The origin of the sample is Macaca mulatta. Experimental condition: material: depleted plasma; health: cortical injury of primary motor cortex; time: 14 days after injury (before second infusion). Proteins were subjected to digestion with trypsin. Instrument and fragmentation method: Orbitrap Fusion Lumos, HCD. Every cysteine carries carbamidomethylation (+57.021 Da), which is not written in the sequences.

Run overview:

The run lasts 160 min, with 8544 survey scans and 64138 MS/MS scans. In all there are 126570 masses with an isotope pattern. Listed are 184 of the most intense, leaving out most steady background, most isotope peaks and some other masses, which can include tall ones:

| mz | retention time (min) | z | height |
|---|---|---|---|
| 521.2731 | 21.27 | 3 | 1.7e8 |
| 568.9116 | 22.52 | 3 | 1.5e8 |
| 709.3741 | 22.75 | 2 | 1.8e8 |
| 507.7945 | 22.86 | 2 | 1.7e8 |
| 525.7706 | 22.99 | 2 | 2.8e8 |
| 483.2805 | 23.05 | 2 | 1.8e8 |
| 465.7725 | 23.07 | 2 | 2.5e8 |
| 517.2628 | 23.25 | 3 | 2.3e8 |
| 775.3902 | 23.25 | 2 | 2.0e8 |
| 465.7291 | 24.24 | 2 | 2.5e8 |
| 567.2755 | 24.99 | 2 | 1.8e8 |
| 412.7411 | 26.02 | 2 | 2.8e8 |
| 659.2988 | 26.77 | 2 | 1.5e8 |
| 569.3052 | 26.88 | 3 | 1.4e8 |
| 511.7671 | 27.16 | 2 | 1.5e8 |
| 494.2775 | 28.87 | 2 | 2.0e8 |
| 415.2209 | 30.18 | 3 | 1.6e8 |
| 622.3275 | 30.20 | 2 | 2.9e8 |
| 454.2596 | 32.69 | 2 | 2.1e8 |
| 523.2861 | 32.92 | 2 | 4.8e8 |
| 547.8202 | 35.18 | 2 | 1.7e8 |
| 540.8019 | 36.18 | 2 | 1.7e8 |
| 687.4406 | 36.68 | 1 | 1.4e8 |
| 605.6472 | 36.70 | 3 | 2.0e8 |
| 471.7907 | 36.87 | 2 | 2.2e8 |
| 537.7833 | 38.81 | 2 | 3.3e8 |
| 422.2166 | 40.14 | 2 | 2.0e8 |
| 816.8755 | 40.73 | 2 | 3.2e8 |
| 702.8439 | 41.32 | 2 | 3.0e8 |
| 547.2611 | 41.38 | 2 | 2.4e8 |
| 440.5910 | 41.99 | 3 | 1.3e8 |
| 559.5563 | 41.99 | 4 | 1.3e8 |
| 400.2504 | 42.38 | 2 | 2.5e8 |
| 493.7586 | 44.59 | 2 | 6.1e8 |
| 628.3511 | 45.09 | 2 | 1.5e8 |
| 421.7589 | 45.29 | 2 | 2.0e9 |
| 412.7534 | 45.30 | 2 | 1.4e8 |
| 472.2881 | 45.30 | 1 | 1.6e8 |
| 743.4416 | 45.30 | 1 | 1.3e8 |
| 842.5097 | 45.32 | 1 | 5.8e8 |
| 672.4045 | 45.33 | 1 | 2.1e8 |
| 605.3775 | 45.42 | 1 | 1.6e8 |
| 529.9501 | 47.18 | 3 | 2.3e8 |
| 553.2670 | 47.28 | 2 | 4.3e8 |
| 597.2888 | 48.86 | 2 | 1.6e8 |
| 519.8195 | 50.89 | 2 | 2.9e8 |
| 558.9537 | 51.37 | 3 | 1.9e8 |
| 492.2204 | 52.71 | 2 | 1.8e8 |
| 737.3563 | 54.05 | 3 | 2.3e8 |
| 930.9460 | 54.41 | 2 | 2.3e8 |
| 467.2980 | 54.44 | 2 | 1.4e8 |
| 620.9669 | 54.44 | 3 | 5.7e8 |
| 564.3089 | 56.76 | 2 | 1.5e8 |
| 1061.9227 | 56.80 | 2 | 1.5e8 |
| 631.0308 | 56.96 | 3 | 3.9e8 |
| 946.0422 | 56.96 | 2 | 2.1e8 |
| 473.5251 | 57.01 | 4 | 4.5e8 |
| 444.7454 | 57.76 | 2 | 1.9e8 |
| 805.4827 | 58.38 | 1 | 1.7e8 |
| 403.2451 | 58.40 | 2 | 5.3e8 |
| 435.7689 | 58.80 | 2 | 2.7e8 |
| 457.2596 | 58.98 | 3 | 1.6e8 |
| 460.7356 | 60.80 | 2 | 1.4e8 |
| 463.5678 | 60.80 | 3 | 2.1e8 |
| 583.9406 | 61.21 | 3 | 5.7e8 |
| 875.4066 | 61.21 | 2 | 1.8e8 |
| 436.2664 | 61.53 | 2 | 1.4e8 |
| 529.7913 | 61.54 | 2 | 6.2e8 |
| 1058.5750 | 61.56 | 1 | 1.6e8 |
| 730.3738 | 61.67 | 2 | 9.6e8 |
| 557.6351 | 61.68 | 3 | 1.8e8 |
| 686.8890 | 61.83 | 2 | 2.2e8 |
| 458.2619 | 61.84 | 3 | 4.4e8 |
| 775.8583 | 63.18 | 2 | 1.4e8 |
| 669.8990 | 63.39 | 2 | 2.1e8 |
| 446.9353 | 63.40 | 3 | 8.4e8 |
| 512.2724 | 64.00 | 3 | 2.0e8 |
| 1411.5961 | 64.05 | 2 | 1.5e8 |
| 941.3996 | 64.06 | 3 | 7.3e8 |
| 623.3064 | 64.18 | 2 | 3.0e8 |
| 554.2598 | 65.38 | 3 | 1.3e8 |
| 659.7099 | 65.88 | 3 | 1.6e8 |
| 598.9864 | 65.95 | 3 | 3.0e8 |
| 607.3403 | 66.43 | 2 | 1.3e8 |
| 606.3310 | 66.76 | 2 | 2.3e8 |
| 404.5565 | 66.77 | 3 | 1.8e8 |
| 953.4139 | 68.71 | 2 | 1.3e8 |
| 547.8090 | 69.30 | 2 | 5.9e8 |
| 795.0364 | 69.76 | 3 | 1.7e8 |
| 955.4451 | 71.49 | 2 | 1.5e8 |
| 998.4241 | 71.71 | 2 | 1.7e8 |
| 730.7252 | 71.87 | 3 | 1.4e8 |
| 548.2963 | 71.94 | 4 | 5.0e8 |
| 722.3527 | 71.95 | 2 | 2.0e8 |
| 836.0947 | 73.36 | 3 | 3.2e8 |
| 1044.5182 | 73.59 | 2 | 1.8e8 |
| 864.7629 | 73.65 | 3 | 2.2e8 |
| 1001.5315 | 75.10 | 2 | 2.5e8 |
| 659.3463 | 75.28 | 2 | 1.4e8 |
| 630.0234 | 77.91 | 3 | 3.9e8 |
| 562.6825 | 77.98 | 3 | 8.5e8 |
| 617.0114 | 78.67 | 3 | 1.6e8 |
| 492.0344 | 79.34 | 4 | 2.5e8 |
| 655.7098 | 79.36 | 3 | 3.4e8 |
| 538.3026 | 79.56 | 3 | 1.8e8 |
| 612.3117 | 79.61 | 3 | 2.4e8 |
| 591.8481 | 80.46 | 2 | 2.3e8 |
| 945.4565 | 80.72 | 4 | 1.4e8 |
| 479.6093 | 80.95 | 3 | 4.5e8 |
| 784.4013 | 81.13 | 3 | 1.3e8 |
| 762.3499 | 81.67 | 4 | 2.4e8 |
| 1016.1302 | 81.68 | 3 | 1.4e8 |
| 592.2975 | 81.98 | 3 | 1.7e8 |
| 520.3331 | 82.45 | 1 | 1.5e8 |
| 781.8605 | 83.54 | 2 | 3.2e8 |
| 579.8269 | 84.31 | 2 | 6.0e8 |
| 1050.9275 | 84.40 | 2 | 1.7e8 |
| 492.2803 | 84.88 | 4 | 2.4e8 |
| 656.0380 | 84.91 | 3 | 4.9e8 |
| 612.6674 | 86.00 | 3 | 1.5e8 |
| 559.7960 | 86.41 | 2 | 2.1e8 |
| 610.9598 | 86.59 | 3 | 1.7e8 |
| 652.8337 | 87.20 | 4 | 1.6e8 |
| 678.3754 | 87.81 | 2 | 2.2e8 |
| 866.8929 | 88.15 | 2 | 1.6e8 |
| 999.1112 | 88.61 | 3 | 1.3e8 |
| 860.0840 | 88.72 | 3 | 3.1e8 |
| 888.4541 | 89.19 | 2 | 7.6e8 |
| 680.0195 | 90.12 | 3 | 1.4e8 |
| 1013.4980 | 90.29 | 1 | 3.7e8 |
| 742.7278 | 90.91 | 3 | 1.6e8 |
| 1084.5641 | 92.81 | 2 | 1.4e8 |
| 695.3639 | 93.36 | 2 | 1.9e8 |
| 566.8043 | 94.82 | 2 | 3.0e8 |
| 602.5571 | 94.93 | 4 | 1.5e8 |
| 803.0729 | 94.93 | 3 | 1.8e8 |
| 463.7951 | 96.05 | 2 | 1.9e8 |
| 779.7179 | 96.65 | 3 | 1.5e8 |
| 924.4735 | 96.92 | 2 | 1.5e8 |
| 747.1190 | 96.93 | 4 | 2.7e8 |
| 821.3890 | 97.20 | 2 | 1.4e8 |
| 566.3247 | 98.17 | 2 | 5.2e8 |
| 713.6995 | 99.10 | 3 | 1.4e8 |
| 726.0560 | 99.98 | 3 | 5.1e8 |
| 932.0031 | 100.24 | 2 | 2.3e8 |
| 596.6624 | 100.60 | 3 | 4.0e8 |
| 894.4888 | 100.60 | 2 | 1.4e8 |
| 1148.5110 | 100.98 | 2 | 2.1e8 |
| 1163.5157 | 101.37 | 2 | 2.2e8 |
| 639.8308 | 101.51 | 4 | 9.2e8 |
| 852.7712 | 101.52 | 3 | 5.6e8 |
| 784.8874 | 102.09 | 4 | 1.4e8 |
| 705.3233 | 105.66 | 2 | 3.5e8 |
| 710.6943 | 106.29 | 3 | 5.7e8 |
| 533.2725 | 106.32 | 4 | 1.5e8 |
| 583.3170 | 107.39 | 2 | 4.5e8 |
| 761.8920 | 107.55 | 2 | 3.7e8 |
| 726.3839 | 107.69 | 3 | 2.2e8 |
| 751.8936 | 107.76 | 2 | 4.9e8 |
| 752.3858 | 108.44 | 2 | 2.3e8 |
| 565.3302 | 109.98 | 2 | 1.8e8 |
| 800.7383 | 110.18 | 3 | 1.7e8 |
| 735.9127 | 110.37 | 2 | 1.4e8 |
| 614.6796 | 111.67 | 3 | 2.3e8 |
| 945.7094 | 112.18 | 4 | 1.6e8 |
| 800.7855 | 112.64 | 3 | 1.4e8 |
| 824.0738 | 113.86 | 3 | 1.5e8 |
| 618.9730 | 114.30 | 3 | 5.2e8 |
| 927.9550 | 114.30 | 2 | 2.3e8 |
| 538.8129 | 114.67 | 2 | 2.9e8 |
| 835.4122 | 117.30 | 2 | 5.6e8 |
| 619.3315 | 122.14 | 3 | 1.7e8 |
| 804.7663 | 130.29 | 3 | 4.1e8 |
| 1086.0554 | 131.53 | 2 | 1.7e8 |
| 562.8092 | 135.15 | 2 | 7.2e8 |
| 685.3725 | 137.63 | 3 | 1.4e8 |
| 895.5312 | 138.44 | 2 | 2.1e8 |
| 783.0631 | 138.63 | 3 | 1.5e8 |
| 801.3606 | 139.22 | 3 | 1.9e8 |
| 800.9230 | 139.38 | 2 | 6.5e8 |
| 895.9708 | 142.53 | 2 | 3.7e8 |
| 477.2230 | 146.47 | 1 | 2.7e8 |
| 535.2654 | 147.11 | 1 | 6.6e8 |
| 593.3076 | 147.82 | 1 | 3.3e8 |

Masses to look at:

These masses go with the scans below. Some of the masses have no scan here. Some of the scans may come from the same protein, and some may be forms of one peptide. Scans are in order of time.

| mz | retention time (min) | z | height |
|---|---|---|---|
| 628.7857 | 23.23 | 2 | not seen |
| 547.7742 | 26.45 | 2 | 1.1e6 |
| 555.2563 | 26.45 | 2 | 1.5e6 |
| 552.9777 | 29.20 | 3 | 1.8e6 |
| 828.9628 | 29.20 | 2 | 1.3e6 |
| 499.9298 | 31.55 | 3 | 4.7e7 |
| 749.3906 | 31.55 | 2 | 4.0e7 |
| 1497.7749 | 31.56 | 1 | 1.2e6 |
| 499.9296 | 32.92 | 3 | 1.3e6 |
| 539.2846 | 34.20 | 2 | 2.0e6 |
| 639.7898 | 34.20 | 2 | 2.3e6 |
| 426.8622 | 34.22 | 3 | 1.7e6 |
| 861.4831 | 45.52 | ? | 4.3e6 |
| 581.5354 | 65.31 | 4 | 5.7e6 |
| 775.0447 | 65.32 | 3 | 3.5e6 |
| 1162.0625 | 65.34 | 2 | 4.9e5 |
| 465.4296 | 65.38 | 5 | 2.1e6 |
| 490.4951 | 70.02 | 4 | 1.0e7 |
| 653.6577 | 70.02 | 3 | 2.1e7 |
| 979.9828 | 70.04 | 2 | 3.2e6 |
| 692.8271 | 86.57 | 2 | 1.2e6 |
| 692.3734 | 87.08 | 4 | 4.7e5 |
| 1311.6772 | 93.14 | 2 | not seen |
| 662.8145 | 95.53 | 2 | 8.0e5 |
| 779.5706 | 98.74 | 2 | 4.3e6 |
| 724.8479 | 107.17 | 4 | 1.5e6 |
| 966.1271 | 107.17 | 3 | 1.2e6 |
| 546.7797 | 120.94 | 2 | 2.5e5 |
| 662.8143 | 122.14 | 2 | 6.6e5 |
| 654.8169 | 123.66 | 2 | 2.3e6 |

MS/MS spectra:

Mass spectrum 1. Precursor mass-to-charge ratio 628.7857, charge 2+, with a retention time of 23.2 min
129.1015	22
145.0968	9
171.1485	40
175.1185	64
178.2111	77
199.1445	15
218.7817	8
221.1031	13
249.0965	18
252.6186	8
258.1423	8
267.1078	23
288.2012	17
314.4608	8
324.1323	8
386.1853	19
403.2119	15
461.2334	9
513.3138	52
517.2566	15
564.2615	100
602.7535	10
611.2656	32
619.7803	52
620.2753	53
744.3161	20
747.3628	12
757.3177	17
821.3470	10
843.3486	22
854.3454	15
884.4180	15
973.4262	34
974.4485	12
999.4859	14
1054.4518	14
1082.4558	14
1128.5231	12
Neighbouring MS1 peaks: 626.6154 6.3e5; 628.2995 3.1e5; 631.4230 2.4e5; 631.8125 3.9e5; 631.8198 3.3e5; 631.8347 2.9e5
Match: EHGMRENPMR
Certainty: high
Ion assignments: 175.1185 (y1); 249.0965 (b2-H2O); 267.1078 (b2); 324.1323 (b3); 386.1853 (y3-NH3); 403.2119 (y3); 517.2566 (y4); 564.2615 (y9++); 611.2656 (b5); 619.7803 (parent-H2O++); 620.2753 (parent-NH3++); 854.3454 (b7); 973.4262 (y8-NH3); 1054.4518 (a9); 1082.4558 (b9)

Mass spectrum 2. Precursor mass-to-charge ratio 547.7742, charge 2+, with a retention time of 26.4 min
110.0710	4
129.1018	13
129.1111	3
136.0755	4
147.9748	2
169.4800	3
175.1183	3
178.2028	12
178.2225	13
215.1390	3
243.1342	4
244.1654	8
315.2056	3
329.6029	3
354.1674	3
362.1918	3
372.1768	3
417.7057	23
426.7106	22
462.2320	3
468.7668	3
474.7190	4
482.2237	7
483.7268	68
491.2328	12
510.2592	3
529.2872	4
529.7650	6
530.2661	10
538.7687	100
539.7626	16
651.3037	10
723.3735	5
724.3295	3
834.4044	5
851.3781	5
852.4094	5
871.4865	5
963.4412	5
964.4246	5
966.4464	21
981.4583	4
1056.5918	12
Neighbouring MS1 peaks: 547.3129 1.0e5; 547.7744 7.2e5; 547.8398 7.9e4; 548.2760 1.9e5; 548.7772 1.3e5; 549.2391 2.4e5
Match: IEELKEAPK with a calcium ion in place of two protons (+37.947 Da); the site is not settled
Certainty: fairly high
Ion assignments: 129.1018 (y1-H2O); 215.1390 (a2); 243.1342 (b2); 244.1654 (y2); 315.2056 (y3); 354.1674 (b3-H2O); 362.1918 (y6++); 372.1768 (b3); 417.7057 (y7-H2O++); 426.7106 (y7++); 474.7190 (b8++); 482.2237 (y8-H2O++); 491.2328 (y8++); 538.7687 (parent-H2O++); 723.3735 (y6); 834.4044 (y7-H2O); 851.3781 (b7); 852.4094 (y7); 963.4412 (y8-H2O); 964.4246 (y8-NH3); 981.4583 (y8)

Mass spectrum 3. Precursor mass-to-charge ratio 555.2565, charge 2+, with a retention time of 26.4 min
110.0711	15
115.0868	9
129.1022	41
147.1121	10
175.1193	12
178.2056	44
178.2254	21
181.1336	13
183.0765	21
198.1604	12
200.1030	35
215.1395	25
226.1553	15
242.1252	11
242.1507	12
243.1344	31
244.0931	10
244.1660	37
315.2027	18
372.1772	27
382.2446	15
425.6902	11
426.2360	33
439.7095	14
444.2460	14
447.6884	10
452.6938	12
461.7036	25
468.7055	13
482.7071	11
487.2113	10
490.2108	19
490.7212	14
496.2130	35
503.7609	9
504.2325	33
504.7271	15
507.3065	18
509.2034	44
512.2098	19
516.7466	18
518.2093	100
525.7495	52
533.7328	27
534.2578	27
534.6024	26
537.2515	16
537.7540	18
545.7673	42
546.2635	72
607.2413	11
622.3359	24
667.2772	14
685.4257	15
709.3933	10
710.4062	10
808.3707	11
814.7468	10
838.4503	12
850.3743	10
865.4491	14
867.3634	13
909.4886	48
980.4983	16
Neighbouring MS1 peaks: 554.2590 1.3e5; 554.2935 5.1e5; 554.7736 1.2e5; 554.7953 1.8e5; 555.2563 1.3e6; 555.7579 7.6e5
Match: IEELKEAPK with an iron(III) ion in place of three protons (+52.911 Da); the site is not settled
Certainty: low
Ion assignments: 129.1022 (y1-H2O); 147.1121 (y1); 215.1395 (a2); 226.1553 (y2-H2O); 243.1344 (b2); 244.1660 (y2); 315.2027 (y3); 426.2360 (y4-H2O); 444.2460 (y4); 685.4257 (y6)

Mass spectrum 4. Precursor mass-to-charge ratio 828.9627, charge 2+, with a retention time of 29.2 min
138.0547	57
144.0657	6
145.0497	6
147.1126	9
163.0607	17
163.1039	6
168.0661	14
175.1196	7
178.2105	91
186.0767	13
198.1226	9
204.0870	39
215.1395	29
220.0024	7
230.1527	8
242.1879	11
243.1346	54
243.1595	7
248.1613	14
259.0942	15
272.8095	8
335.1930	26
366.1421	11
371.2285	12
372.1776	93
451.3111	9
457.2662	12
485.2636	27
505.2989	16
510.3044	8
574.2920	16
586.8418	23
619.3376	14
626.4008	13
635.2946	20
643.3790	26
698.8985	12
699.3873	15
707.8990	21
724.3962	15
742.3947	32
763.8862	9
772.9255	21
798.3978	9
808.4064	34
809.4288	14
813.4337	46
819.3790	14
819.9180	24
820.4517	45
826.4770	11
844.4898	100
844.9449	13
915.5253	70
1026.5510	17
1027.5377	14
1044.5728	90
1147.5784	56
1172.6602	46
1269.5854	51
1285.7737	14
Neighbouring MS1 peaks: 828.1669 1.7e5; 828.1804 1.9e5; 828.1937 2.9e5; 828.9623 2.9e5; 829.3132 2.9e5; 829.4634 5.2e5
Against scan 2, this peptide measures about 562.38 Da heavier. Shared peaks include scan 2's b2 and b3. Moved by the same mass, divided by the ion's charge: scan 2's y6++ to 643.3790 (y12++ here), y7++ to 707.8990 (y13++ here).
Match: IEELKEAPKNGISTK
Certainty: high
Ion assignments: 147.1126 (y1); 215.1395 (a2); 230.1527 (y2-H2O); 242.1879 (int(LK)); 243.1346 (b2); 248.1613 (y2); 259.0942 (int(EE)); 335.1930 (y3); 371.2285 (int(ELK)); 372.1776 (b3); 457.2662 (a4); 485.2636 (b4); 505.2989 (y5); 510.3044 (int(PKNGI)); 586.8418 (y11++); 619.3376 (y6); 643.3790 (y12++); 698.8985 (y13-H2O++); 699.3873 (y13-NH3++); 707.8990 (y13++); 724.3962 (b6-H2O); 742.3947 (b6); 813.4337 (b7); 820.4517 (parent-NH3++); 826.4770 (y8-H2O); 844.4898 (y8); 915.5253 (y9); 1026.5510 (y10-H2O); 1027.5377 (y10-NH3); 1044.5728 (y10); 1172.6602 (y11)

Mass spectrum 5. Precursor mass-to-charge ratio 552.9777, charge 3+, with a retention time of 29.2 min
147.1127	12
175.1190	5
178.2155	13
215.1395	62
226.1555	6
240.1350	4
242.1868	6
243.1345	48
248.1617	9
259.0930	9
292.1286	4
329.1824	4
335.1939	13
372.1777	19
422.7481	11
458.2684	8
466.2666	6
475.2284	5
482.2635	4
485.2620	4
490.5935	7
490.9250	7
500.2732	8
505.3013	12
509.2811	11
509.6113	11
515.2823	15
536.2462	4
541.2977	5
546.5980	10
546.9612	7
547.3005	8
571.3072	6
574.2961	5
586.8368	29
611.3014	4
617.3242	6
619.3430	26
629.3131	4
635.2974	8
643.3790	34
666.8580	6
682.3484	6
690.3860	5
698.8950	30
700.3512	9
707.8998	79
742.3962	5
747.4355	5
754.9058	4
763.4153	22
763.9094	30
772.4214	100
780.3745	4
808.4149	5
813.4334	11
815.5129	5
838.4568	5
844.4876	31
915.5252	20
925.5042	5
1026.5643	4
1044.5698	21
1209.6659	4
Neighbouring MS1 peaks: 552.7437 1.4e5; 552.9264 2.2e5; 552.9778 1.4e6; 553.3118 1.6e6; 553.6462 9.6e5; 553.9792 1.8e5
The same neutral mass as scan 4, at another charge and at about the same time. The peaks in common include scan 4's y5, y6, y8, y9, y10, y11++, y12++ and y13++.
Match: IEELKEAPKNGISTK
Certainty: high
Ion assignments: 147.1127 (y1); 215.1395 (a2); 226.1555 (int(PK)); 242.1868 (int(LK)); 243.1345 (b2); 248.1617 (y2); 259.0930 (int(EE)); 329.1824 (int(KEA)); 335.1939 (y3); 372.1777 (b3); 422.7481 (y8++); 458.2684 (y9++); 485.2620 (b4); 500.2732 (int(EELK)); 505.3013 (y5); 515.2823 (y14+++); 547.3005 (parent-NH3+++); 586.8368 (y11++); 619.3430 (y6); 643.3790 (y12++); 698.8950 (y13-H2O++); 707.8998 (y13++); 742.3962 (b6); 747.4355 (y7); 763.4153 (y14-H2O++); 763.9094 (y14-NH3++); 772.4214 (y14++); 813.4334 (b7); 844.4876 (y8); 915.5252 (y9); 1026.5643 (y10-H2O); 1044.5698 (y10)

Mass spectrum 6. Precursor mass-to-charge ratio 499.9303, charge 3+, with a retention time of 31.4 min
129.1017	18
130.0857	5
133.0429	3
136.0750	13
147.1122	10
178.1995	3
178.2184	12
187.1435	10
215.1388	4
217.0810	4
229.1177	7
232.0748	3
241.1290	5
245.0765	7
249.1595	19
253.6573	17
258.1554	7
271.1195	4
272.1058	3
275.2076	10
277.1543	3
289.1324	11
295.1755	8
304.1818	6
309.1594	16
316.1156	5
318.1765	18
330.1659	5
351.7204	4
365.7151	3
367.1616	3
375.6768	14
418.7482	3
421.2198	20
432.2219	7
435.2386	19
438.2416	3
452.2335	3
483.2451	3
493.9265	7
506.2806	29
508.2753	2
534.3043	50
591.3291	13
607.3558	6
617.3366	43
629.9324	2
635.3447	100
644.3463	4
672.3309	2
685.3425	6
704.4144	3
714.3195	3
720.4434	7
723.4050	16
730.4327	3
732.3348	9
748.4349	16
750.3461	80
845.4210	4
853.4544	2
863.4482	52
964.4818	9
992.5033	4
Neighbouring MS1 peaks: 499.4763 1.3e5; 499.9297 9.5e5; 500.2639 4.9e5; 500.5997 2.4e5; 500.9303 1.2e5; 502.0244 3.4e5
Match: TRYITLDEACKK
Certainty: high
Ion assignments: 129.1017 (y1-H2O); 130.0857 (y1-NH3); 133.0429 (immonium C(cam)); 136.0750 (immonium Y); 147.1122 (y1); 187.1435 (int(IT-CO)); 215.1388 (int(IT)); 217.0810 (int(DE-CO)); 229.1177 (int(LD)); 232.0748 (int(AC)); 241.1290 (b2-NH3); 245.0765 (int(DE)); 249.1595 (int(YI-CO)); 258.1554 (b2); 275.2076 (y2); 277.1543 (int(YI)); 289.1324 (int(CK)); 309.1594 (y5-H2O++); 316.1156 (int(DEA)); 318.1765 (b5++); 330.1659 (int(TLD)); 365.7151 (b6-H2O++); 367.1616 (y6-NH3++); 375.6768 (y6++); 421.2198 (b3); 432.2219 (y7++); 435.2386 (y3); 493.9265 (parent-H2O+++); 506.2806 (y4); 534.3043 (b4); 607.3558 (a5); 617.3366 (b5-H2O); 635.3447 (b5); 720.4434 (a6); 730.4327 (b6-H2O); 732.3348 (y6-H2O); 748.4349 (b6); 750.3461 (y6); 845.4210 (y7-H2O); 964.4818 (y8); 992.5033 (b8)

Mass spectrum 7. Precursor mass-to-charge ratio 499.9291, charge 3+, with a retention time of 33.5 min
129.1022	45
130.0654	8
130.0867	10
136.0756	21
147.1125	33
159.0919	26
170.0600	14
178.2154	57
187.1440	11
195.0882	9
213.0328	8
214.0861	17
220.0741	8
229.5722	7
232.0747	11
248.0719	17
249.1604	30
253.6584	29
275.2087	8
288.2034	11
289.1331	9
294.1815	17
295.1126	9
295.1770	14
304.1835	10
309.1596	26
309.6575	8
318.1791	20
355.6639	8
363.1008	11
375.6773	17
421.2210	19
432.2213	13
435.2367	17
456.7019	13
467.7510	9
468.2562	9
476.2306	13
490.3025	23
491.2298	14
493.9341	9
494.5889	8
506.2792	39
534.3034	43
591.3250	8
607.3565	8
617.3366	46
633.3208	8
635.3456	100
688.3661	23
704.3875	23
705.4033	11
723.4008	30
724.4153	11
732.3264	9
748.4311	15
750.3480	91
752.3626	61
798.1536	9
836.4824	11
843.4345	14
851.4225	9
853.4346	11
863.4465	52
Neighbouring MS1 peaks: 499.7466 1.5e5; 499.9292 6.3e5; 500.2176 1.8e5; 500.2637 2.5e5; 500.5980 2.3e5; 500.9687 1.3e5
Same precursor as scan 6, but 2 min later. The peaks in common include that scan's b6, y1, y2, y3, y4, y6, y6++ and y7++.
Match: TRYITLDEACKK
Certainty: high
Ion assignments: 129.1022 (y1-H2O); 130.0867 (y1-NH3); 136.0756 (immonium Y); 147.1125 (y1); 232.0747 (int(AC)); 275.2087 (y2); 289.1331 (int(CK)); 309.1596 (y5-H2O++); 318.1791 (b5++); 375.6773 (y6++); 421.2210 (b3); 432.2213 (y7++); 435.2367 (y3); 493.9341 (parent-H2O+++); 506.2792 (y4); 534.3034 (b4); 607.3565 (a5); 617.3366 (b5-H2O); 635.3456 (b5); 732.3264 (y6-H2O); 748.4311 (b6); 750.3480 (y6); 863.4465 (b7)

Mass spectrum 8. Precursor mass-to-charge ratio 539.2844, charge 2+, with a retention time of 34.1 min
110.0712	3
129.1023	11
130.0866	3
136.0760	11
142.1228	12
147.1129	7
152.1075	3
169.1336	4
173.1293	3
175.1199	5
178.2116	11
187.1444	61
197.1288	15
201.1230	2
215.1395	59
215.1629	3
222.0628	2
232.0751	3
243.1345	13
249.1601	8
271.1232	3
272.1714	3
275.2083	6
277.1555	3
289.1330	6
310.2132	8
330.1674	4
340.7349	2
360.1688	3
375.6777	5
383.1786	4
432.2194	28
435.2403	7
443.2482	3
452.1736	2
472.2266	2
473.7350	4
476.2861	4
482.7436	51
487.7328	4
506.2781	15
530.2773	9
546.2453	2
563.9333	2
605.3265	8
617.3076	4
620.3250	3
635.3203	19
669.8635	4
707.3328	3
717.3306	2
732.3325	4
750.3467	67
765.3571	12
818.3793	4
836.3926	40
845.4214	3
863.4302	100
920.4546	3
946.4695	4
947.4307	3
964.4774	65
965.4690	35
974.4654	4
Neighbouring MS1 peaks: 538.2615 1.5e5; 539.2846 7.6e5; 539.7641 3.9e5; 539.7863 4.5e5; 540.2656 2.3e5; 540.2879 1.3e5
Relative to scan 7, the neutral mass is about 420.21 Da lighter. Shared peaks include scan 7's y1, y2, y3, y4, y6, y6++ and y7++. Moved by the same mass: scan 7's b5 to 215.1395 (b2 here).
Match: ITLDEACKK
Certainty: high
Ion assignments: 129.1023 (y1-H2O); 130.0866 (y1-NH3); 147.1129 (y1); 187.1444 (a2); 197.1288 (b2-H2O); 215.1395 (b2); 232.0751 (int(AC)); 275.2083 (y2); 289.1330 (int(CK)); 310.2132 (b3-H2O); 330.1674 (int(TLD)); 360.1688 (int(ACK)); 375.6777 (y6++); 432.2194 (y7++); 435.2403 (y3); 443.2482 (b4); 473.7350 (y8-H2O++); 482.7436 (y8++); 506.2781 (y4); 530.2773 (parent-H2O++); 617.3076 (y5-H2O); 635.3203 (y5); 732.3325 (y6-H2O); 750.3467 (y6); 845.4214 (y7-H2O); 863.4302 (y7); 946.4695 (y8-H2O); 964.4774 (y8)

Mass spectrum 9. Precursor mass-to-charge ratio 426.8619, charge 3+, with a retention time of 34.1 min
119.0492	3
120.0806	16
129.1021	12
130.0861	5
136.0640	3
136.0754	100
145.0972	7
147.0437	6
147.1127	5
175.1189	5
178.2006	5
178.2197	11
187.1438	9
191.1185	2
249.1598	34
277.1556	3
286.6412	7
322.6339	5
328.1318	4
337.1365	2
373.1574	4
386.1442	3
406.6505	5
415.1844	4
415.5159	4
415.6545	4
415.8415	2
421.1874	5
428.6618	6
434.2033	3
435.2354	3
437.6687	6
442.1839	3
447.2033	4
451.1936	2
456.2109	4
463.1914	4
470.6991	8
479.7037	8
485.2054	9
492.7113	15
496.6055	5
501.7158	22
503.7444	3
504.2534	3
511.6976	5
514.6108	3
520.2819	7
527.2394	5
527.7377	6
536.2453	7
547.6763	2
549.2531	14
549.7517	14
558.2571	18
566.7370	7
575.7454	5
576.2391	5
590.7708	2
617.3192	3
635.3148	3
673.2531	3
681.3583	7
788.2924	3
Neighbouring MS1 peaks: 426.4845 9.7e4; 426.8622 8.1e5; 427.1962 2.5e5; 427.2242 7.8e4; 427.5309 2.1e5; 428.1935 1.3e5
Match: YITLDEACKK, carrying a calcium ion in place of two protons (+37.947 Da) at an undetermined site
Certainty: fairly high
Ion assignments: 129.1021 (y1-H2O); 130.0861 (y1-NH3); 136.0754 (immonium Y); 147.1127 (y1); 249.1598 (a2); 277.1556 (b2); 328.1318 (y5-H2O++); 337.1365 (y5++); 421.1874 (parent-NH3+++); 435.2354 (y3); 442.1839 (y7-H2O++); 451.1936 (y7++); 492.7113 (y8-H2O++); 501.7158 (y8++); 549.2531 (y9-H2O++); 549.7517 (y9-H2O++ M+1); 558.2571 (y9++); 566.7370 (b9++); 788.2924 (y6)

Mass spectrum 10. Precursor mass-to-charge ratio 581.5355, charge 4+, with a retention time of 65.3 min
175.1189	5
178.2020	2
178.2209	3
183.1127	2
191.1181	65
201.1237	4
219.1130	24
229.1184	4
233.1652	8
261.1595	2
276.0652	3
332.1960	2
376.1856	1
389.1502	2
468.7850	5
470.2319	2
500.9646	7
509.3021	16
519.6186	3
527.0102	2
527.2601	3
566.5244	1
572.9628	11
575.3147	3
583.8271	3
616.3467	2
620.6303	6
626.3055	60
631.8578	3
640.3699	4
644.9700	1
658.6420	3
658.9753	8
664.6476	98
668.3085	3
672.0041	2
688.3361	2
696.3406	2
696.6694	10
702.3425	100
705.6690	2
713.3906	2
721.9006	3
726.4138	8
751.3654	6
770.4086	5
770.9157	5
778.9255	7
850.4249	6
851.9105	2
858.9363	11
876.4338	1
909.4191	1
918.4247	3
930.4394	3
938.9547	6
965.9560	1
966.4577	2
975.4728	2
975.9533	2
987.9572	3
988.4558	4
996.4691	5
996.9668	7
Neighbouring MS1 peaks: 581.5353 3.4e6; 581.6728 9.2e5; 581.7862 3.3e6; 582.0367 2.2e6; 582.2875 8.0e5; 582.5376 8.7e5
Match: AFLDCCNYITELRRQHAR
Certainty: high
Ion assignments: 175.1189 (y1); 191.1181 (a2); 201.1237 (int(LD-CO)); 219.1130 (b2); 229.1184 (int(LD)); 233.1652 (int(FL-CO)); 261.1595 (int(FL)); 276.0652 (int(DC)); 332.1960 (b3); 376.1856 (int(FLD)); 389.1502 (int(LDC)); 468.7850 (y7++); 519.6186 (y12+++); 527.0102 (y16++++); 527.2601 (y16++++ M+1); 572.9628 (y13+++); 575.3147 (y9-NH3++); 583.8271 (y9++); 626.3055 (y14+++); 631.8578 (y10-NH3++); 640.3699 (y10++); 664.6476 (y15+++); 702.3425 (y16+++); 713.3906 (y11-NH3++); 721.9006 (y11++); 751.3654 (y17+++); 770.4086 (y12-NH3++); 770.9157 (y12-NH3++ M+1); 778.9255 (y12++); 850.4249 (y13-NH3++); 858.9363 (y13++); 930.4394 (y14-NH3++); 938.9547 (y14++); 987.9572 (y15-NH3++); 988.4558 (y15-NH3++ M+1); 996.4691 (y15++); 996.9668 (y15++ M+1)

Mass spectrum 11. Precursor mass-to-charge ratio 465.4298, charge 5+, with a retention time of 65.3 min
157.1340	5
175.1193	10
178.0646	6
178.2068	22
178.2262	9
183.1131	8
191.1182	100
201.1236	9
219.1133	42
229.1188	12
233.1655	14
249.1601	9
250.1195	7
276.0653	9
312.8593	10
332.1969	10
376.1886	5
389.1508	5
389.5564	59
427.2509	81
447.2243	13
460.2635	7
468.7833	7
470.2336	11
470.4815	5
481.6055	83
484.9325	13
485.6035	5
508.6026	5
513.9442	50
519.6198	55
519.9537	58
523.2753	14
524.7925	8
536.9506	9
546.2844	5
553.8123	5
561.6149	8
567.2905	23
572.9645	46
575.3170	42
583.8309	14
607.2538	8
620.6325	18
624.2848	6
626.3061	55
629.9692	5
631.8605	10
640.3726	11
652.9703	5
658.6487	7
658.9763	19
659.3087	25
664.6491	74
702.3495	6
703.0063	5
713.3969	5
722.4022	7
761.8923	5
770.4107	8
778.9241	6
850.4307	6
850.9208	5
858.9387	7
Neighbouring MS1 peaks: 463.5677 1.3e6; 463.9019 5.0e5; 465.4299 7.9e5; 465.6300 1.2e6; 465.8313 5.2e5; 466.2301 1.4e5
The same neutral mass as scan 10, in a different charge state and at about the same time. The peaks in common include that scan's y10++, y12++, y12+++, y13++, y13+++, y14+++, y15+++ and y16+++.
Match: AFLDCCNYITELRRQHAR
Certainty: high
Ion assignments: 175.1193 (y1); 191.1182 (a2); 201.1236 (int(LD-CO)); 219.1133 (b2); 229.1188 (int(LD)); 276.0653 (int(DC)); 312.8593 (y7+++); 332.1969 (b3); 376.1886 (int(FLD)); 389.1508 (int(LDC)); 389.5564 (y9+++); 427.2509 (y10+++); 447.2243 (b4); 468.7833 (y7++); 481.6055 (y11+++); 519.6198 (y12+++); 519.9537 (y12+++ M+1); 524.7925 (y8-NH3++); 572.9645 (y13+++); 575.3170 (y9-NH3++); 583.8309 (y9++); 607.2538 (b5); 626.3061 (y14+++); 631.8605 (y10-NH3++); 640.3726 (y10++); 664.6491 (y15+++); 702.3495 (y16+++); 713.3969 (y11-NH3++); 770.4107 (y12-NH3++); 778.9241 (y12++); 850.4307 (y13-NH3++); 858.9387 (y13++)

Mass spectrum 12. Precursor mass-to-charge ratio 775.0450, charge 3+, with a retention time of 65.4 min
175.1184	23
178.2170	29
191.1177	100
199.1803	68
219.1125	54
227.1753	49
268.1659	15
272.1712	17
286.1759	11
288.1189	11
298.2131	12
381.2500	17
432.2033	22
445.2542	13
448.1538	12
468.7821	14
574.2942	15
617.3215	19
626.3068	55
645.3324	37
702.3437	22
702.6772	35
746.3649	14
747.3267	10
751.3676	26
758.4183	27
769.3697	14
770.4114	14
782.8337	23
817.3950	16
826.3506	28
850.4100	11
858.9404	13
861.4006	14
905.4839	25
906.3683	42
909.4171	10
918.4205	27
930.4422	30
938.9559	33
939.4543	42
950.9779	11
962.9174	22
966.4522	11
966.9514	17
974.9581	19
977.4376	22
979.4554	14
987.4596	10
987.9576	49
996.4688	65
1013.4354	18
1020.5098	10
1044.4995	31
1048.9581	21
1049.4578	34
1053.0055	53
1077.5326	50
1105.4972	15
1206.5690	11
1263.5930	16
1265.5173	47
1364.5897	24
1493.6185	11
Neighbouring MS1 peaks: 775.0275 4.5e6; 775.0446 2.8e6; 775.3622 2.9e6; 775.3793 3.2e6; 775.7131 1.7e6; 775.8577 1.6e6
The same neutral mass as scan 10, in a different charge state and at about the same time. The peaks in common include that scan's b2, y1, y7++, y13++, y14++, y15++, y16+++ and y17+++.
Match: AFLDCCNYITELRRQHAR
Certainty: fairly high
Ion assignments: 175.1184 (y1); 191.1177 (a2); 219.1125 (b2); 468.7821 (y7++); 702.3437 (y16+++); 702.6772 (y16+++ M+1); 751.3676 (y17+++); 769.3697 (parent-NH3+++); 770.4114 (y12-NH3++); 858.9404 (y13++); 930.4422 (y14-NH3++); 938.9559 (y14++); 939.4543 (y14++ M+1); 987.4596 (y15-H2O++); 987.9576 (y15-NH3++); 996.4688 (y15++); 1044.4995 (y16-NH3++); 1053.0055 (y16++)
Apparently also in the isolation window: LLATLCSAEVCQCAEGKCPR, charge 3, m/z 775.03; its peaks: 227.1753 (b2); 272.1712 (y2); 298.2131 (b3); 432.2033 (y3); 617.3215 (y5); 746.3649 (y6); 817.3950 (y7); 1265.5173 (y10); 1364.5897 (y11); 1493.6185 (y12)

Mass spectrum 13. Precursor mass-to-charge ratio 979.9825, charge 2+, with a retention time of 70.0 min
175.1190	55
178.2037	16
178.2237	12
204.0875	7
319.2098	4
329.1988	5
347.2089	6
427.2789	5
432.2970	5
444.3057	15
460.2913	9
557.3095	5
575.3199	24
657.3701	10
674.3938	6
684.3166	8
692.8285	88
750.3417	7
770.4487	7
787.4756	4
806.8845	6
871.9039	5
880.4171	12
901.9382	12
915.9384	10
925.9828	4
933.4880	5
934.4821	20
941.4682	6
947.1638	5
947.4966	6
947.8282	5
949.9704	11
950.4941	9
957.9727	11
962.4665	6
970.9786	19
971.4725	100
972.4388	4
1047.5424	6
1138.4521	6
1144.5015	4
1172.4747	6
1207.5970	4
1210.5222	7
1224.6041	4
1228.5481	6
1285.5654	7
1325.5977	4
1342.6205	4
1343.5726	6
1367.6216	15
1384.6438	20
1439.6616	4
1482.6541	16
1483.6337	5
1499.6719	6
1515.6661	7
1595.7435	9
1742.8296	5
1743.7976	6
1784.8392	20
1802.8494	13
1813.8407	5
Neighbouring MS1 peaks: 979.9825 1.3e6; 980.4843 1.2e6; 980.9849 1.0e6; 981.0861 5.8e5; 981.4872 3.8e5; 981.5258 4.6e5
Match: KAFLDCCNYITELRR
Certainty: high
Ion assignments: 175.1190 (y1); 319.2098 (a3); 329.1988 (b3-H2O); 347.2089 (b3); 427.2789 (y3-NH3); 432.2970 (a4); 444.3057 (y3); 460.2913 (b4); 557.3095 (b5-H2O); 575.3199 (b5); 657.3701 (y5-NH3); 674.3938 (y5); 684.3166 (y10-NH3++); 692.8285 (y10++); 750.3417 (y11++); 770.4487 (y6-NH3); 787.4756 (y6); 806.8845 (y12++); 871.9039 (y13-NH3++); 880.4171 (y13++); 915.9384 (y14++); 970.9786 (parent-H2O++); 971.4725 (parent-NH3++); 1047.5424 (y8-NH3); 1172.4747 (b9); 1207.5970 (y9-NH3); 1224.6041 (y9); 1285.5654 (b10); 1367.6216 (y10-NH3); 1384.6438 (y10); 1482.6541 (y11-NH3); 1499.6719 (y11); 1515.6661 (b12); 1595.7435 (y12-NH3); 1784.8392 (b14); 1813.8407 (y14-NH3)

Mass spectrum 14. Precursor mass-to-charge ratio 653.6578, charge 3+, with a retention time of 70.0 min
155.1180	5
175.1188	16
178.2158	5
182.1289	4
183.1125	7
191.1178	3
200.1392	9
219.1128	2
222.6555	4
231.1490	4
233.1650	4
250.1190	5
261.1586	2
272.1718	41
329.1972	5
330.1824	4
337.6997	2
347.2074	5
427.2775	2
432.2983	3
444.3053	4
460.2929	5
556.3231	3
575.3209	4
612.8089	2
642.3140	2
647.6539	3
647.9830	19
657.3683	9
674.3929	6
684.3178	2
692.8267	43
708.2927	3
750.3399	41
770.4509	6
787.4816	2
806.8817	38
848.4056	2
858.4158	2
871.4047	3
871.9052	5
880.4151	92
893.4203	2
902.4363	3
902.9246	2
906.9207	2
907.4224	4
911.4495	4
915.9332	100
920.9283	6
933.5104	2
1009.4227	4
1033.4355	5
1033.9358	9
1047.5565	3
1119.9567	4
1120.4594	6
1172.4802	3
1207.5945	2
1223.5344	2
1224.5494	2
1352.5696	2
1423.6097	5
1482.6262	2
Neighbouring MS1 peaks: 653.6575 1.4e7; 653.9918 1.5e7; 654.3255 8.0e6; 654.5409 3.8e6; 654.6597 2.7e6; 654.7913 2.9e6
The same neutral mass as scan 13, at another charge and at about the same time. Recurring here: that scan's y3, y5, y6, y10++, y11++, y12++, y13++ and y14++.
Match: KAFLDCCNYITELRR
Certainty: high
Ion assignments: 175.1188 (y1); 182.1289 (b2-H2O); 183.1125 (b2-NH3); 191.1178 (int(AF-CO)); 200.1392 (b2); 219.1128 (int(AF)); 222.6555 (y3++); 233.1650 (int(FL-CO)); 261.1586 (int(FL)); 329.1972 (b3-H2O); 330.1824 (b3-NH3); 337.6997 (y5++); 347.2074 (b3); 427.2775 (y3-NH3); 432.2983 (a4); 444.3053 (y3); 460.2929 (b4); 556.3231 (y4-NH3); 575.3209 (b5); 612.8089 (y9++); 647.6539 (parent-H2O+++); 647.9830 (parent-NH3+++); 657.3683 (y5-NH3); 674.3929 (y5); 684.3178 (y10-NH3++); 692.8267 (y10++); 750.3399 (y11++); 770.4509 (y6-NH3); 787.4816 (y6); 806.8817 (y12++); 871.4047 (y13-H2O++); 871.9052 (y13-NH3++); 880.4151 (y13++); 906.9207 (y14-H2O++); 907.4224 (y14-NH3++); 915.9332 (y14++); 933.5104 (y7-NH3); 1009.4227 (b8); 1047.5565 (y8-NH3); 1172.4802 (b9); 1207.5945 (y9-NH3)

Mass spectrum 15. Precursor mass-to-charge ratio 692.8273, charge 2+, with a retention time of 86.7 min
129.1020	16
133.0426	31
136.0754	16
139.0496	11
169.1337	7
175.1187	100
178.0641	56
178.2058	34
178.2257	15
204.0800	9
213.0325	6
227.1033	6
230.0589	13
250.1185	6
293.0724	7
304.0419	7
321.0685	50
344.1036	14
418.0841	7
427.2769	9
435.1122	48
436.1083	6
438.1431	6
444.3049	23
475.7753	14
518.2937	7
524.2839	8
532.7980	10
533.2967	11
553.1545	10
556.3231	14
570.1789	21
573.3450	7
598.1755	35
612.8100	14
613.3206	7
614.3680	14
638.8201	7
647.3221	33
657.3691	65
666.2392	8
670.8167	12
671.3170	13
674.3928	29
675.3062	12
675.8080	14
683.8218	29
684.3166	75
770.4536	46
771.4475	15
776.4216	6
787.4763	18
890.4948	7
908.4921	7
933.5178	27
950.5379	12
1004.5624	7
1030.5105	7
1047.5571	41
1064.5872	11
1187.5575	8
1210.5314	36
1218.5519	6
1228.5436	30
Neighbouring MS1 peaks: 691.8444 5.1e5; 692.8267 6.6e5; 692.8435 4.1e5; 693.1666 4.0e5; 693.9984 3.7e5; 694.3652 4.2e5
Relative to scan 13, this peptide measures about 574.31 Da lighter. The peaks in common include that scan's y1, y3, y5 and y6. Shifted by that mass: scan 13's b9 to 598.1755 (b4 here), b14 to 1210.5314 (b9 here).
Match: CCNYITELRR
Certainty: high
Ion assignments: 133.0426 (a1); 136.0754 (immonium Y); 175.1187 (y1); 293.0724 (a2); 321.0685 (b2); 418.0841 (b3-NH3); 427.2769 (y3-NH3); 435.1122 (b3); 438.1431 (int(CNY)); 444.3049 (y3); 475.7753 (y7++); 524.2839 (y8-NH3++); 532.7980 (y8++); 533.2967 (y8++ M+1); 556.3231 (y4-NH3); 570.1789 (a4); 573.3450 (y4); 598.1755 (b4); 612.8100 (y9++); 657.3691 (y5-NH3); 674.3928 (y5); 683.8218 (parent-H2O++); 684.3166 (parent-NH3++); 770.4536 (y6-NH3); 787.4763 (y6); 933.5178 (y7-NH3); 950.5379 (y7); 1047.5571 (y8-NH3); 1064.5872 (y8); 1210.5314 (b9)

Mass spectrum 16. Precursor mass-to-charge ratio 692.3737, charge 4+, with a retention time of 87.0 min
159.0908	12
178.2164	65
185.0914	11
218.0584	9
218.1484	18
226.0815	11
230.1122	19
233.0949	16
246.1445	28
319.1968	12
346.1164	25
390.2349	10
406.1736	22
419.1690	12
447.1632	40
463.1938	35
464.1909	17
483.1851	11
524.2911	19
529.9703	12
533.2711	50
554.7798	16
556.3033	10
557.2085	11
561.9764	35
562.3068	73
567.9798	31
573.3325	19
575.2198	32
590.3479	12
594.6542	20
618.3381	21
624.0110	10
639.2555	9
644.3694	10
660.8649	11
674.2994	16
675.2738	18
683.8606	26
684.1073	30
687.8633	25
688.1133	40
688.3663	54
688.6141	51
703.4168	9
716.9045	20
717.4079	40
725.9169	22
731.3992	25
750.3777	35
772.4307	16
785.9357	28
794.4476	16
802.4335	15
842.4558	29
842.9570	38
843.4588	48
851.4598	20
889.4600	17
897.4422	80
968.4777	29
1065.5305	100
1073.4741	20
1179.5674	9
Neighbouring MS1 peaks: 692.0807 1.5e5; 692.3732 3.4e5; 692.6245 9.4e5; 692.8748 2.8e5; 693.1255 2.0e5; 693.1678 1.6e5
Match: QNQELKVRVELLHNPAFCSLATAK
Certainty: fairly high
Ion assignments: 218.1484 (y2); 226.0815 (b2-NH3); 319.1968 (y3); 390.2349 (y4); 483.1851 (b4-NH3); 529.9703 (b13+++); 533.2711 (y10++); 567.9798 (b14+++); 590.3479 (y6); 624.0110 (b16+++); 660.8649 (b11-NH3++); 687.8633 (parent-H2O++++); 688.1133 (parent-NH3++++); 688.3663 (parent-NH3++++ M+1); 688.6141 (parent-NH3++++ M+2); 716.9045 (b12-H2O++); 717.4079 (b12-NH3++); 725.9169 (b12++); 750.3777 (y7); 785.9357 (b13-NH3++); 794.4476 (b13++); 842.4558 (b14-H2O++); 842.9570 (b14-NH3++); 843.4588 (b14-NH3++ M+1); 851.4598 (b14++); 897.4422 (y8); 968.4777 (y9); 1065.5305 (y10); 1179.5674 (y11)
Apparently also in the isolation window: DSWLDKQAEISASAPTSLR, charge 3, m/z 692.35; its peaks: 573.3325 (y5); 644.3694 (y6); 731.3992 (y7); 802.4335 (y8)

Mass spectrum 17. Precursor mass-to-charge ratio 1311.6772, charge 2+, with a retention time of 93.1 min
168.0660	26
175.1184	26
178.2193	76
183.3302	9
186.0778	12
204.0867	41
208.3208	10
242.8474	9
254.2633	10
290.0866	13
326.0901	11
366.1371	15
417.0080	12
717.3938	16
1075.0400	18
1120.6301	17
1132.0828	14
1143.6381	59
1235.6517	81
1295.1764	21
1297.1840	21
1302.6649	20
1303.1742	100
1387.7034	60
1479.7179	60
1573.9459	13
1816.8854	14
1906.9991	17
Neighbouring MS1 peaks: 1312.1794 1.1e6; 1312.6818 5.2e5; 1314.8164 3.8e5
Match: ASHLGLARSNLDEDIIAEENIVSR
Certainty: fairly high
Ion assignments: 175.1184 (y1); 717.3938 (y6); 1075.0400 (b20++); 1120.6301 (b11); 1143.6381 (y10); 1235.6517 (b12); 1302.6649 (parent-H2O++); 1303.1742 (parent-NH3++); 1387.7034 (y12); 1479.7179 (b14); 1816.8854 (y16)

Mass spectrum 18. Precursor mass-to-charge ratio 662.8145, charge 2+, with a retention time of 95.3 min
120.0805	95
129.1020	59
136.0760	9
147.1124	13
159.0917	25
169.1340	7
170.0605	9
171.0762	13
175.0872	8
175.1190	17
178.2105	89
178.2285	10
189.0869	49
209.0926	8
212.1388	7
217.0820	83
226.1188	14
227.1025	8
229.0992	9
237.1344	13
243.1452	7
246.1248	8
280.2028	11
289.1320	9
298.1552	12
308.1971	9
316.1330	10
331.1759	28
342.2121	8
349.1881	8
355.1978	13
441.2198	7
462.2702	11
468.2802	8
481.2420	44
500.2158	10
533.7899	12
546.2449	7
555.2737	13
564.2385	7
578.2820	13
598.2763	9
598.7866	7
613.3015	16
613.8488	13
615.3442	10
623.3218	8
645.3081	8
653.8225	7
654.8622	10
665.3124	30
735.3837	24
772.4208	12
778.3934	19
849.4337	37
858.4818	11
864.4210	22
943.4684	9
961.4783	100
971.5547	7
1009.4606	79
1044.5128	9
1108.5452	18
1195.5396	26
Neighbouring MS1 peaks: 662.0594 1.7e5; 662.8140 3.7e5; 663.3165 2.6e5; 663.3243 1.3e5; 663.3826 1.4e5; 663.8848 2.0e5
Match: SEFPESWLW[+15.9949]K
Certainty: fairly high
Ion assignments: 120.0805 (immonium F); 129.1020 (y1-H2O); 147.1124 (y1); 159.0917 (immonium W); 189.0869 (a2); 217.0820 (b2); 331.1759 (y2-H2O); 349.1881 (y2); 462.2702 (y3); 481.2420 (y7++); 500.2158 (int(PESW)); 613.3015 (int(PESWL)); 735.3837 (y5); 864.4210 (y6); 943.4684 (y7-H2O); 961.4783 (y7); 1108.5452 (y8)

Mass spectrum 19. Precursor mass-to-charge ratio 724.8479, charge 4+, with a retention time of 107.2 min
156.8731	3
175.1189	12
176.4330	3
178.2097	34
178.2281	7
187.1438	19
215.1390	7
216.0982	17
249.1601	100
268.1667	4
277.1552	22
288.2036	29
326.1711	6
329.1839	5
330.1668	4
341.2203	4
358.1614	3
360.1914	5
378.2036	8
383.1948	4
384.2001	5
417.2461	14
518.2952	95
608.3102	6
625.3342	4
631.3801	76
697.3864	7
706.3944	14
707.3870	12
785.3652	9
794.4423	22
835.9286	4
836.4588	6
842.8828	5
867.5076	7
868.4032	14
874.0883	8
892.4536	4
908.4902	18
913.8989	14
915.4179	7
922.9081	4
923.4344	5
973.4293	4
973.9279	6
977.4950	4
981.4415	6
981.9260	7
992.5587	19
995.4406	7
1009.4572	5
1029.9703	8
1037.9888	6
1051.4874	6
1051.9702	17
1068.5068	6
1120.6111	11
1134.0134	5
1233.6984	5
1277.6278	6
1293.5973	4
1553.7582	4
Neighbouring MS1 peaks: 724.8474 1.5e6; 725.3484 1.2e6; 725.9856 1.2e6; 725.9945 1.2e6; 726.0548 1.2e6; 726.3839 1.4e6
Match: YITLDEACKKAFLDCCNYITELR
Certainty: fairly high
Ion assignments: 175.1189 (y1); 187.1438 (int(IT-CO)); 215.1390 (int(IT)); 249.1601 (a2); 277.1552 (b2); 288.2036 (y2); 330.1668 (int(TLD)); 358.1614 (int(LDE)); 360.1914 (b3-H2O); 378.2036 (b3); 417.2461 (y3); 518.2952 (y4); 631.3801 (y5); 794.4423 (y6); 874.0883 (y21+++); 908.4902 (y7); 1051.4874 (y8-NH3); 1051.9702 (b17++); 1068.5068 (y8)

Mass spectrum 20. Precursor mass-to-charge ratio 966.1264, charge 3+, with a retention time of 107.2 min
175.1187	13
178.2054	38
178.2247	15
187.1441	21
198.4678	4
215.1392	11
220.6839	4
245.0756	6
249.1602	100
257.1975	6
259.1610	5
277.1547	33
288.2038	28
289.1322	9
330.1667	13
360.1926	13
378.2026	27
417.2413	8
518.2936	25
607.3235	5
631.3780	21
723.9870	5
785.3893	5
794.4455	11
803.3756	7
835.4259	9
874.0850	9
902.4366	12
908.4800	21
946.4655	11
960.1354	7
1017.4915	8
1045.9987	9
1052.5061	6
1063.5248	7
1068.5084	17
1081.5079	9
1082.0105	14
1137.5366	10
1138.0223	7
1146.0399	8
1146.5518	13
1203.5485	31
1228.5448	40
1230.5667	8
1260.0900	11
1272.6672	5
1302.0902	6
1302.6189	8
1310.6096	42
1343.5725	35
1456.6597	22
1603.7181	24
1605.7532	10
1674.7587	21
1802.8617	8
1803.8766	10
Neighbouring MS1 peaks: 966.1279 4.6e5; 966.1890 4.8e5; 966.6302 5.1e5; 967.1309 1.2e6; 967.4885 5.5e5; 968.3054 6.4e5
The same neutral mass as scan 19, at another charge and at about the same time. Recurring here: scan 19's y1, y2, y3, y4, y5, y6, y7 and y8.
Match: YITLDEACKKAFLDCCNYITELR
Certainty: high
Ion assignments: 175.1187 (y1); 187.1441 (int(IT-CO)); 215.1392 (int(IT)); 245.0756 (int(DE)); 249.1602 (a2); 257.1975 (int(KK)); 277.1547 (b2); 288.2038 (y2); 289.1322 (int(CK)); 330.1667 (int(TLD)); 360.1926 (b3-H2O); 378.2026 (b3); 417.2413 (y3); 518.2936 (y4); 631.3780 (y5); 794.4455 (y6); 908.4800 (y7); 960.1354 (parent-H2O+++); 1045.9987 (y16++); 1068.5084 (y8); 1081.5079 (y17++); 1082.0105 (y17++ M+1); 1137.5366 (y18-NH3++); 1146.0399 (y18++); 1146.5518 (y18++ M+1); 1203.5485 (y19++); 1228.5448 (y9); 1260.0900 (y20++); 1302.0902 (y21-NH3++); 1310.6096 (y21++); 1343.5725 (y10); 1456.6597 (y11); 1603.7181 (y12); 1674.7587 (y13); 1802.8617 (y14); 1803.8766 (y14 M+1)

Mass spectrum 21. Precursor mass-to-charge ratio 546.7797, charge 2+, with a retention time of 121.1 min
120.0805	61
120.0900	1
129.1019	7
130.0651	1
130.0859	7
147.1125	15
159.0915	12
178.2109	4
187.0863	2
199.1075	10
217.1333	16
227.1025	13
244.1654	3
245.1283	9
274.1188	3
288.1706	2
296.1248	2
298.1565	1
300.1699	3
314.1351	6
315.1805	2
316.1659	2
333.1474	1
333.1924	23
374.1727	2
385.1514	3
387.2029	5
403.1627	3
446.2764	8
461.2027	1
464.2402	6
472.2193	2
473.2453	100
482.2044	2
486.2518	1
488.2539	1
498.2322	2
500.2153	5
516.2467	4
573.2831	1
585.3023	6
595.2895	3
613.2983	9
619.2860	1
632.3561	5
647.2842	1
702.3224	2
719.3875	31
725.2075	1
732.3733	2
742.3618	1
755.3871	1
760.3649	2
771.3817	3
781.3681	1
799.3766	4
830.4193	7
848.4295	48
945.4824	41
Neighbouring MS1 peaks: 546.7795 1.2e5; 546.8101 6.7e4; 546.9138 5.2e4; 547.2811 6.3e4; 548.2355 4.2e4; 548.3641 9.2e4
Match: FPESWLWK
Certainty: high
Ion assignments: 120.0805 (immonium F); 129.1019 (y1-H2O); 130.0859 (y1-NH3); 147.1125 (y1); 159.0915 (immonium W); 199.1075 (int(PE-CO)); 217.1333 (a2); 227.1025 (int(PE)); 245.1283 (b2); 274.1188 (int(SW)); 296.1248 (int(PES-H2O)); 300.1699 (int(WL)); 314.1351 (int(PES)); 315.1805 (y2-H2O); 316.1659 (y2-NH3); 333.1924 (y2); 374.1727 (b3); 385.1514 (int(ESW-H2O)); 387.2029 (int(SWL)); 403.1627 (int(ESW)); 446.2764 (y3); 461.2027 (b4); 464.2402 (y7-H2O++); 473.2453 (y7++); 486.2518 (int(WLW)); 500.2153 (int(PESW)); 516.2467 (int(ESWL)); 573.2831 (int(SWLW)); 613.2983 (int(PESWL)); 619.2860 (a5); 632.3561 (y4); 647.2842 (b5); 719.3875 (y5); 732.3733 (a6); 742.3618 (b6-H2O); 760.3649 (b6); 799.3766 (int(PESWLW)); 830.4193 (y6-H2O); 848.4295 (y6); 945.4824 (y7)

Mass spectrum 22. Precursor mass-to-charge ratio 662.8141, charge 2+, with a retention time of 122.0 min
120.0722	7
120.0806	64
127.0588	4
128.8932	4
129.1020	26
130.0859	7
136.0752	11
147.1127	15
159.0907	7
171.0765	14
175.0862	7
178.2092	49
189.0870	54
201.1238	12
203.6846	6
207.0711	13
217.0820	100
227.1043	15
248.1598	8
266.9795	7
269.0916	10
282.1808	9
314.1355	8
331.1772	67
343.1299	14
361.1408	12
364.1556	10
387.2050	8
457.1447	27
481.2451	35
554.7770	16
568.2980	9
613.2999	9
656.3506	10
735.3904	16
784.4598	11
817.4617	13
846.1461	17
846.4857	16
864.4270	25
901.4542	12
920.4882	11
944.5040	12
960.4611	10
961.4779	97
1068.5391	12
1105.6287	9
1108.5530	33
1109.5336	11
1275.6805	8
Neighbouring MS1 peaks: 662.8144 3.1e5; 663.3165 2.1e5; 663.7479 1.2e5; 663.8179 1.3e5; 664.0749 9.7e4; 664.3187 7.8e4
The same precursor as scan 18, but 27 min later. The peaks in common include scan 18's b2, y1, y5, y6, y7, y7++ and y8.
Match: SEFPESWLW[+15.9949]K
Certainty: low
Other candidates: SEFPESW[+15.9949]LWK, very low
Ion assignments, assuming the first: 120.0806 (immonium F); 129.1020 (y1-H2O); 130.0859 (y1-NH3); 147.1127 (y1); 159.0907 (immonium W); 189.0870 (a2); 217.0820 (b2); 227.1043 (int(PE)); 314.1355 (int(PES)); 331.1772 (y2-H2O); 364.1556 (b3); 387.2050 (int(SWL)); 481.2451 (y7++); 554.7770 (y8++); 613.2999 (int(PESWL)); 735.3904 (y5); 864.4270 (y6); 961.4779 (y7); 1108.5530 (y8)

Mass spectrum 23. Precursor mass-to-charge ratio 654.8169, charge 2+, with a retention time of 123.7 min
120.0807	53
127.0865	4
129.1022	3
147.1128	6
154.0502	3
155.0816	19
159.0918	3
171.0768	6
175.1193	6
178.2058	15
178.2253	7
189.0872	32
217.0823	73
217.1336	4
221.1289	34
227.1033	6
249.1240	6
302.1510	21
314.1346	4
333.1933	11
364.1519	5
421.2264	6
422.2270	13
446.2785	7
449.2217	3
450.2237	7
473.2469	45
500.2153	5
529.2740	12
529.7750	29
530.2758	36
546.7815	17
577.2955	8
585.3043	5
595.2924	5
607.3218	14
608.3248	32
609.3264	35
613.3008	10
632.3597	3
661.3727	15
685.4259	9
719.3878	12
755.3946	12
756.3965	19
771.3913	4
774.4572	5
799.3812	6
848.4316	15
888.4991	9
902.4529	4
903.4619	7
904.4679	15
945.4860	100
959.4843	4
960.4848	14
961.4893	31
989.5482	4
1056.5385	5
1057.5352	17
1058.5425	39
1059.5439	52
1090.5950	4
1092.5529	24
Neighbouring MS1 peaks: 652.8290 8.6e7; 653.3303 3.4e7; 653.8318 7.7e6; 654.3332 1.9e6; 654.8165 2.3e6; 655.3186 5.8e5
Relative to scan 18, the neutral mass is about 16.00 Da lighter. Recurring here: that scan's b2 and y1. Shifted by that mass: that scan's y2 to 333.1933, y3 to 446.2785, y5 to 719.3878, y6 to 848.4316, y7 to 945.4860.
Match: SEFPESWLWK
Certainty: high
Ion assignments: 120.0807 (immonium F); 129.1022 (y1-H2O); 147.1128 (y1); 159.0918 (immonium W); 189.0872 (a2); 217.0823 (b2); 314.1346 (int(PES)); 333.1933 (y2); 364.1519 (b3); 446.2785 (y3); 473.2469 (y7++); 500.2153 (int(PESW)); 546.7815 (y8++); 613.3008 (int(PESWL)); 632.3597 (y4); 719.3878 (y5); 799.3812 (int(PESWLW)); 848.4316 (y6); 945.4860 (y7); 1092.5529 (y8)

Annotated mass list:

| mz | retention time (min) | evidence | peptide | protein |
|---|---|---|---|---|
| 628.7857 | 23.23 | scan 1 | EHGMRENPMR | Complement C3 (H9EXI6) |
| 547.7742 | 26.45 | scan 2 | IEELKEAPK and a calcium ion in place of two protons (+37.947 Da), position not fixed by the fragments | Complement C3 (H9EXI6) |
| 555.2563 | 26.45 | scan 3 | IEELKEAPK + an iron(III) ion in place of three protons (+52.911 Da) (site open) (only a guess) | Complement C3 (H9EXI6), if the peptide is right |
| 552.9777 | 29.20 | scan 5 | IEELKEAPKNGISTK | Complement C3 (H9EXI6) |
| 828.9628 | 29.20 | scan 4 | IEELKEAPKNGISTK | Complement C3 (H9EXI6) |
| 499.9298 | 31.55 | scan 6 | TRYITLDEACKK | Complement C3 (H9EXI6) |
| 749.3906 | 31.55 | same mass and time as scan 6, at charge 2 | TRYITLDEACKK | Complement C3 (H9EXI6) |
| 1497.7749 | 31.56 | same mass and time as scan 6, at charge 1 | TRYITLDEACKK | Complement C3 (H9EXI6) |
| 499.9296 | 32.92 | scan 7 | TRYITLDEACKK | Complement C3 (H9EXI6) |
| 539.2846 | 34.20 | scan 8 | ITLDEACKK | Complement C3 (H9EXI6) |
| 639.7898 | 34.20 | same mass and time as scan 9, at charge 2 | YITLDEACKK with a calcium ion in place of two protons (+37.947 Da); the site is not settled | Complement C3 (H9EXI6) |
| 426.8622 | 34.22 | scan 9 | YITLDEACKK with a calcium ion in place of two protons (+37.947 Da) (unlocalised) | Complement C3 (H9EXI6) |
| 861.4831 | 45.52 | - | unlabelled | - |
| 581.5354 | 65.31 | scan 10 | AFLDCCNYITELRRQHAR | Complement C3 (H9EXI6) |
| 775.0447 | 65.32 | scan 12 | AFLDCCNYITELRRQHAR | Complement C3 (H9EXI6) |
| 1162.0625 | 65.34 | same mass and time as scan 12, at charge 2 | AFLDCCNYITELRRQHAR | Complement C3 (H9EXI6) |
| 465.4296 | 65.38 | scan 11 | AFLDCCNYITELRRQHAR | Complement C3 (H9EXI6) |
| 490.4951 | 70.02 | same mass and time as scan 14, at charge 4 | KAFLDCCNYITELRR | Complement C3 (H9EXI6) |
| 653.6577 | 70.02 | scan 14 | KAFLDCCNYITELRR | Complement C3 (H9EXI6) |
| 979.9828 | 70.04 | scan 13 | KAFLDCCNYITELRR | Complement C3 (H9EXI6) |
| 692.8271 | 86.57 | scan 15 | CCNYITELRR | Complement C3 (H9EXI6) |
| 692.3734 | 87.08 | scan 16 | QNQELKVRVELLHNPAFCSLATAK | Complement C3 (H9EXI6) |
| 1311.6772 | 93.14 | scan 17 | ASHLGLARSNLDEDIIAEENIVSR | Complement C3 (H9EXI6) |
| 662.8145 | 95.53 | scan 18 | SEFPESWLW[+15.9949]K | Complement C3 (H9EXI6) |
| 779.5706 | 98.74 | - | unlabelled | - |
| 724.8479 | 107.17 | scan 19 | YITLDEACKKAFLDCCNYITELR | Complement C3 (H9EXI6) |
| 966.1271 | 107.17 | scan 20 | YITLDEACKKAFLDCCNYITELR | Complement C3 (H9EXI6) |
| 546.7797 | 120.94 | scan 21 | FPESWLWK | Complement C3 (H9EXI6) |
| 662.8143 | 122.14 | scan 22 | SEFPESWLW[+15.9949]K (uncertain) | Complement C3 (H9EXI6), if the peptide is right |
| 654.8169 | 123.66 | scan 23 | SEFPESWLWK | Complement C3 (H9EXI6) |

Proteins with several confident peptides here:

- Scans 1, 2, 4, 5, 6, 7, 8, 9, 10, 11, 12, 13, 14, 15, 16, 17, 18, 19, 20, 21 and 23: 14 peptides of Complement C3 (C3, H9EXI6). These scans cover residues 695-704, 711-789 and 856-879 of its 1663 residues. Scans 3 and 22 may belong here too.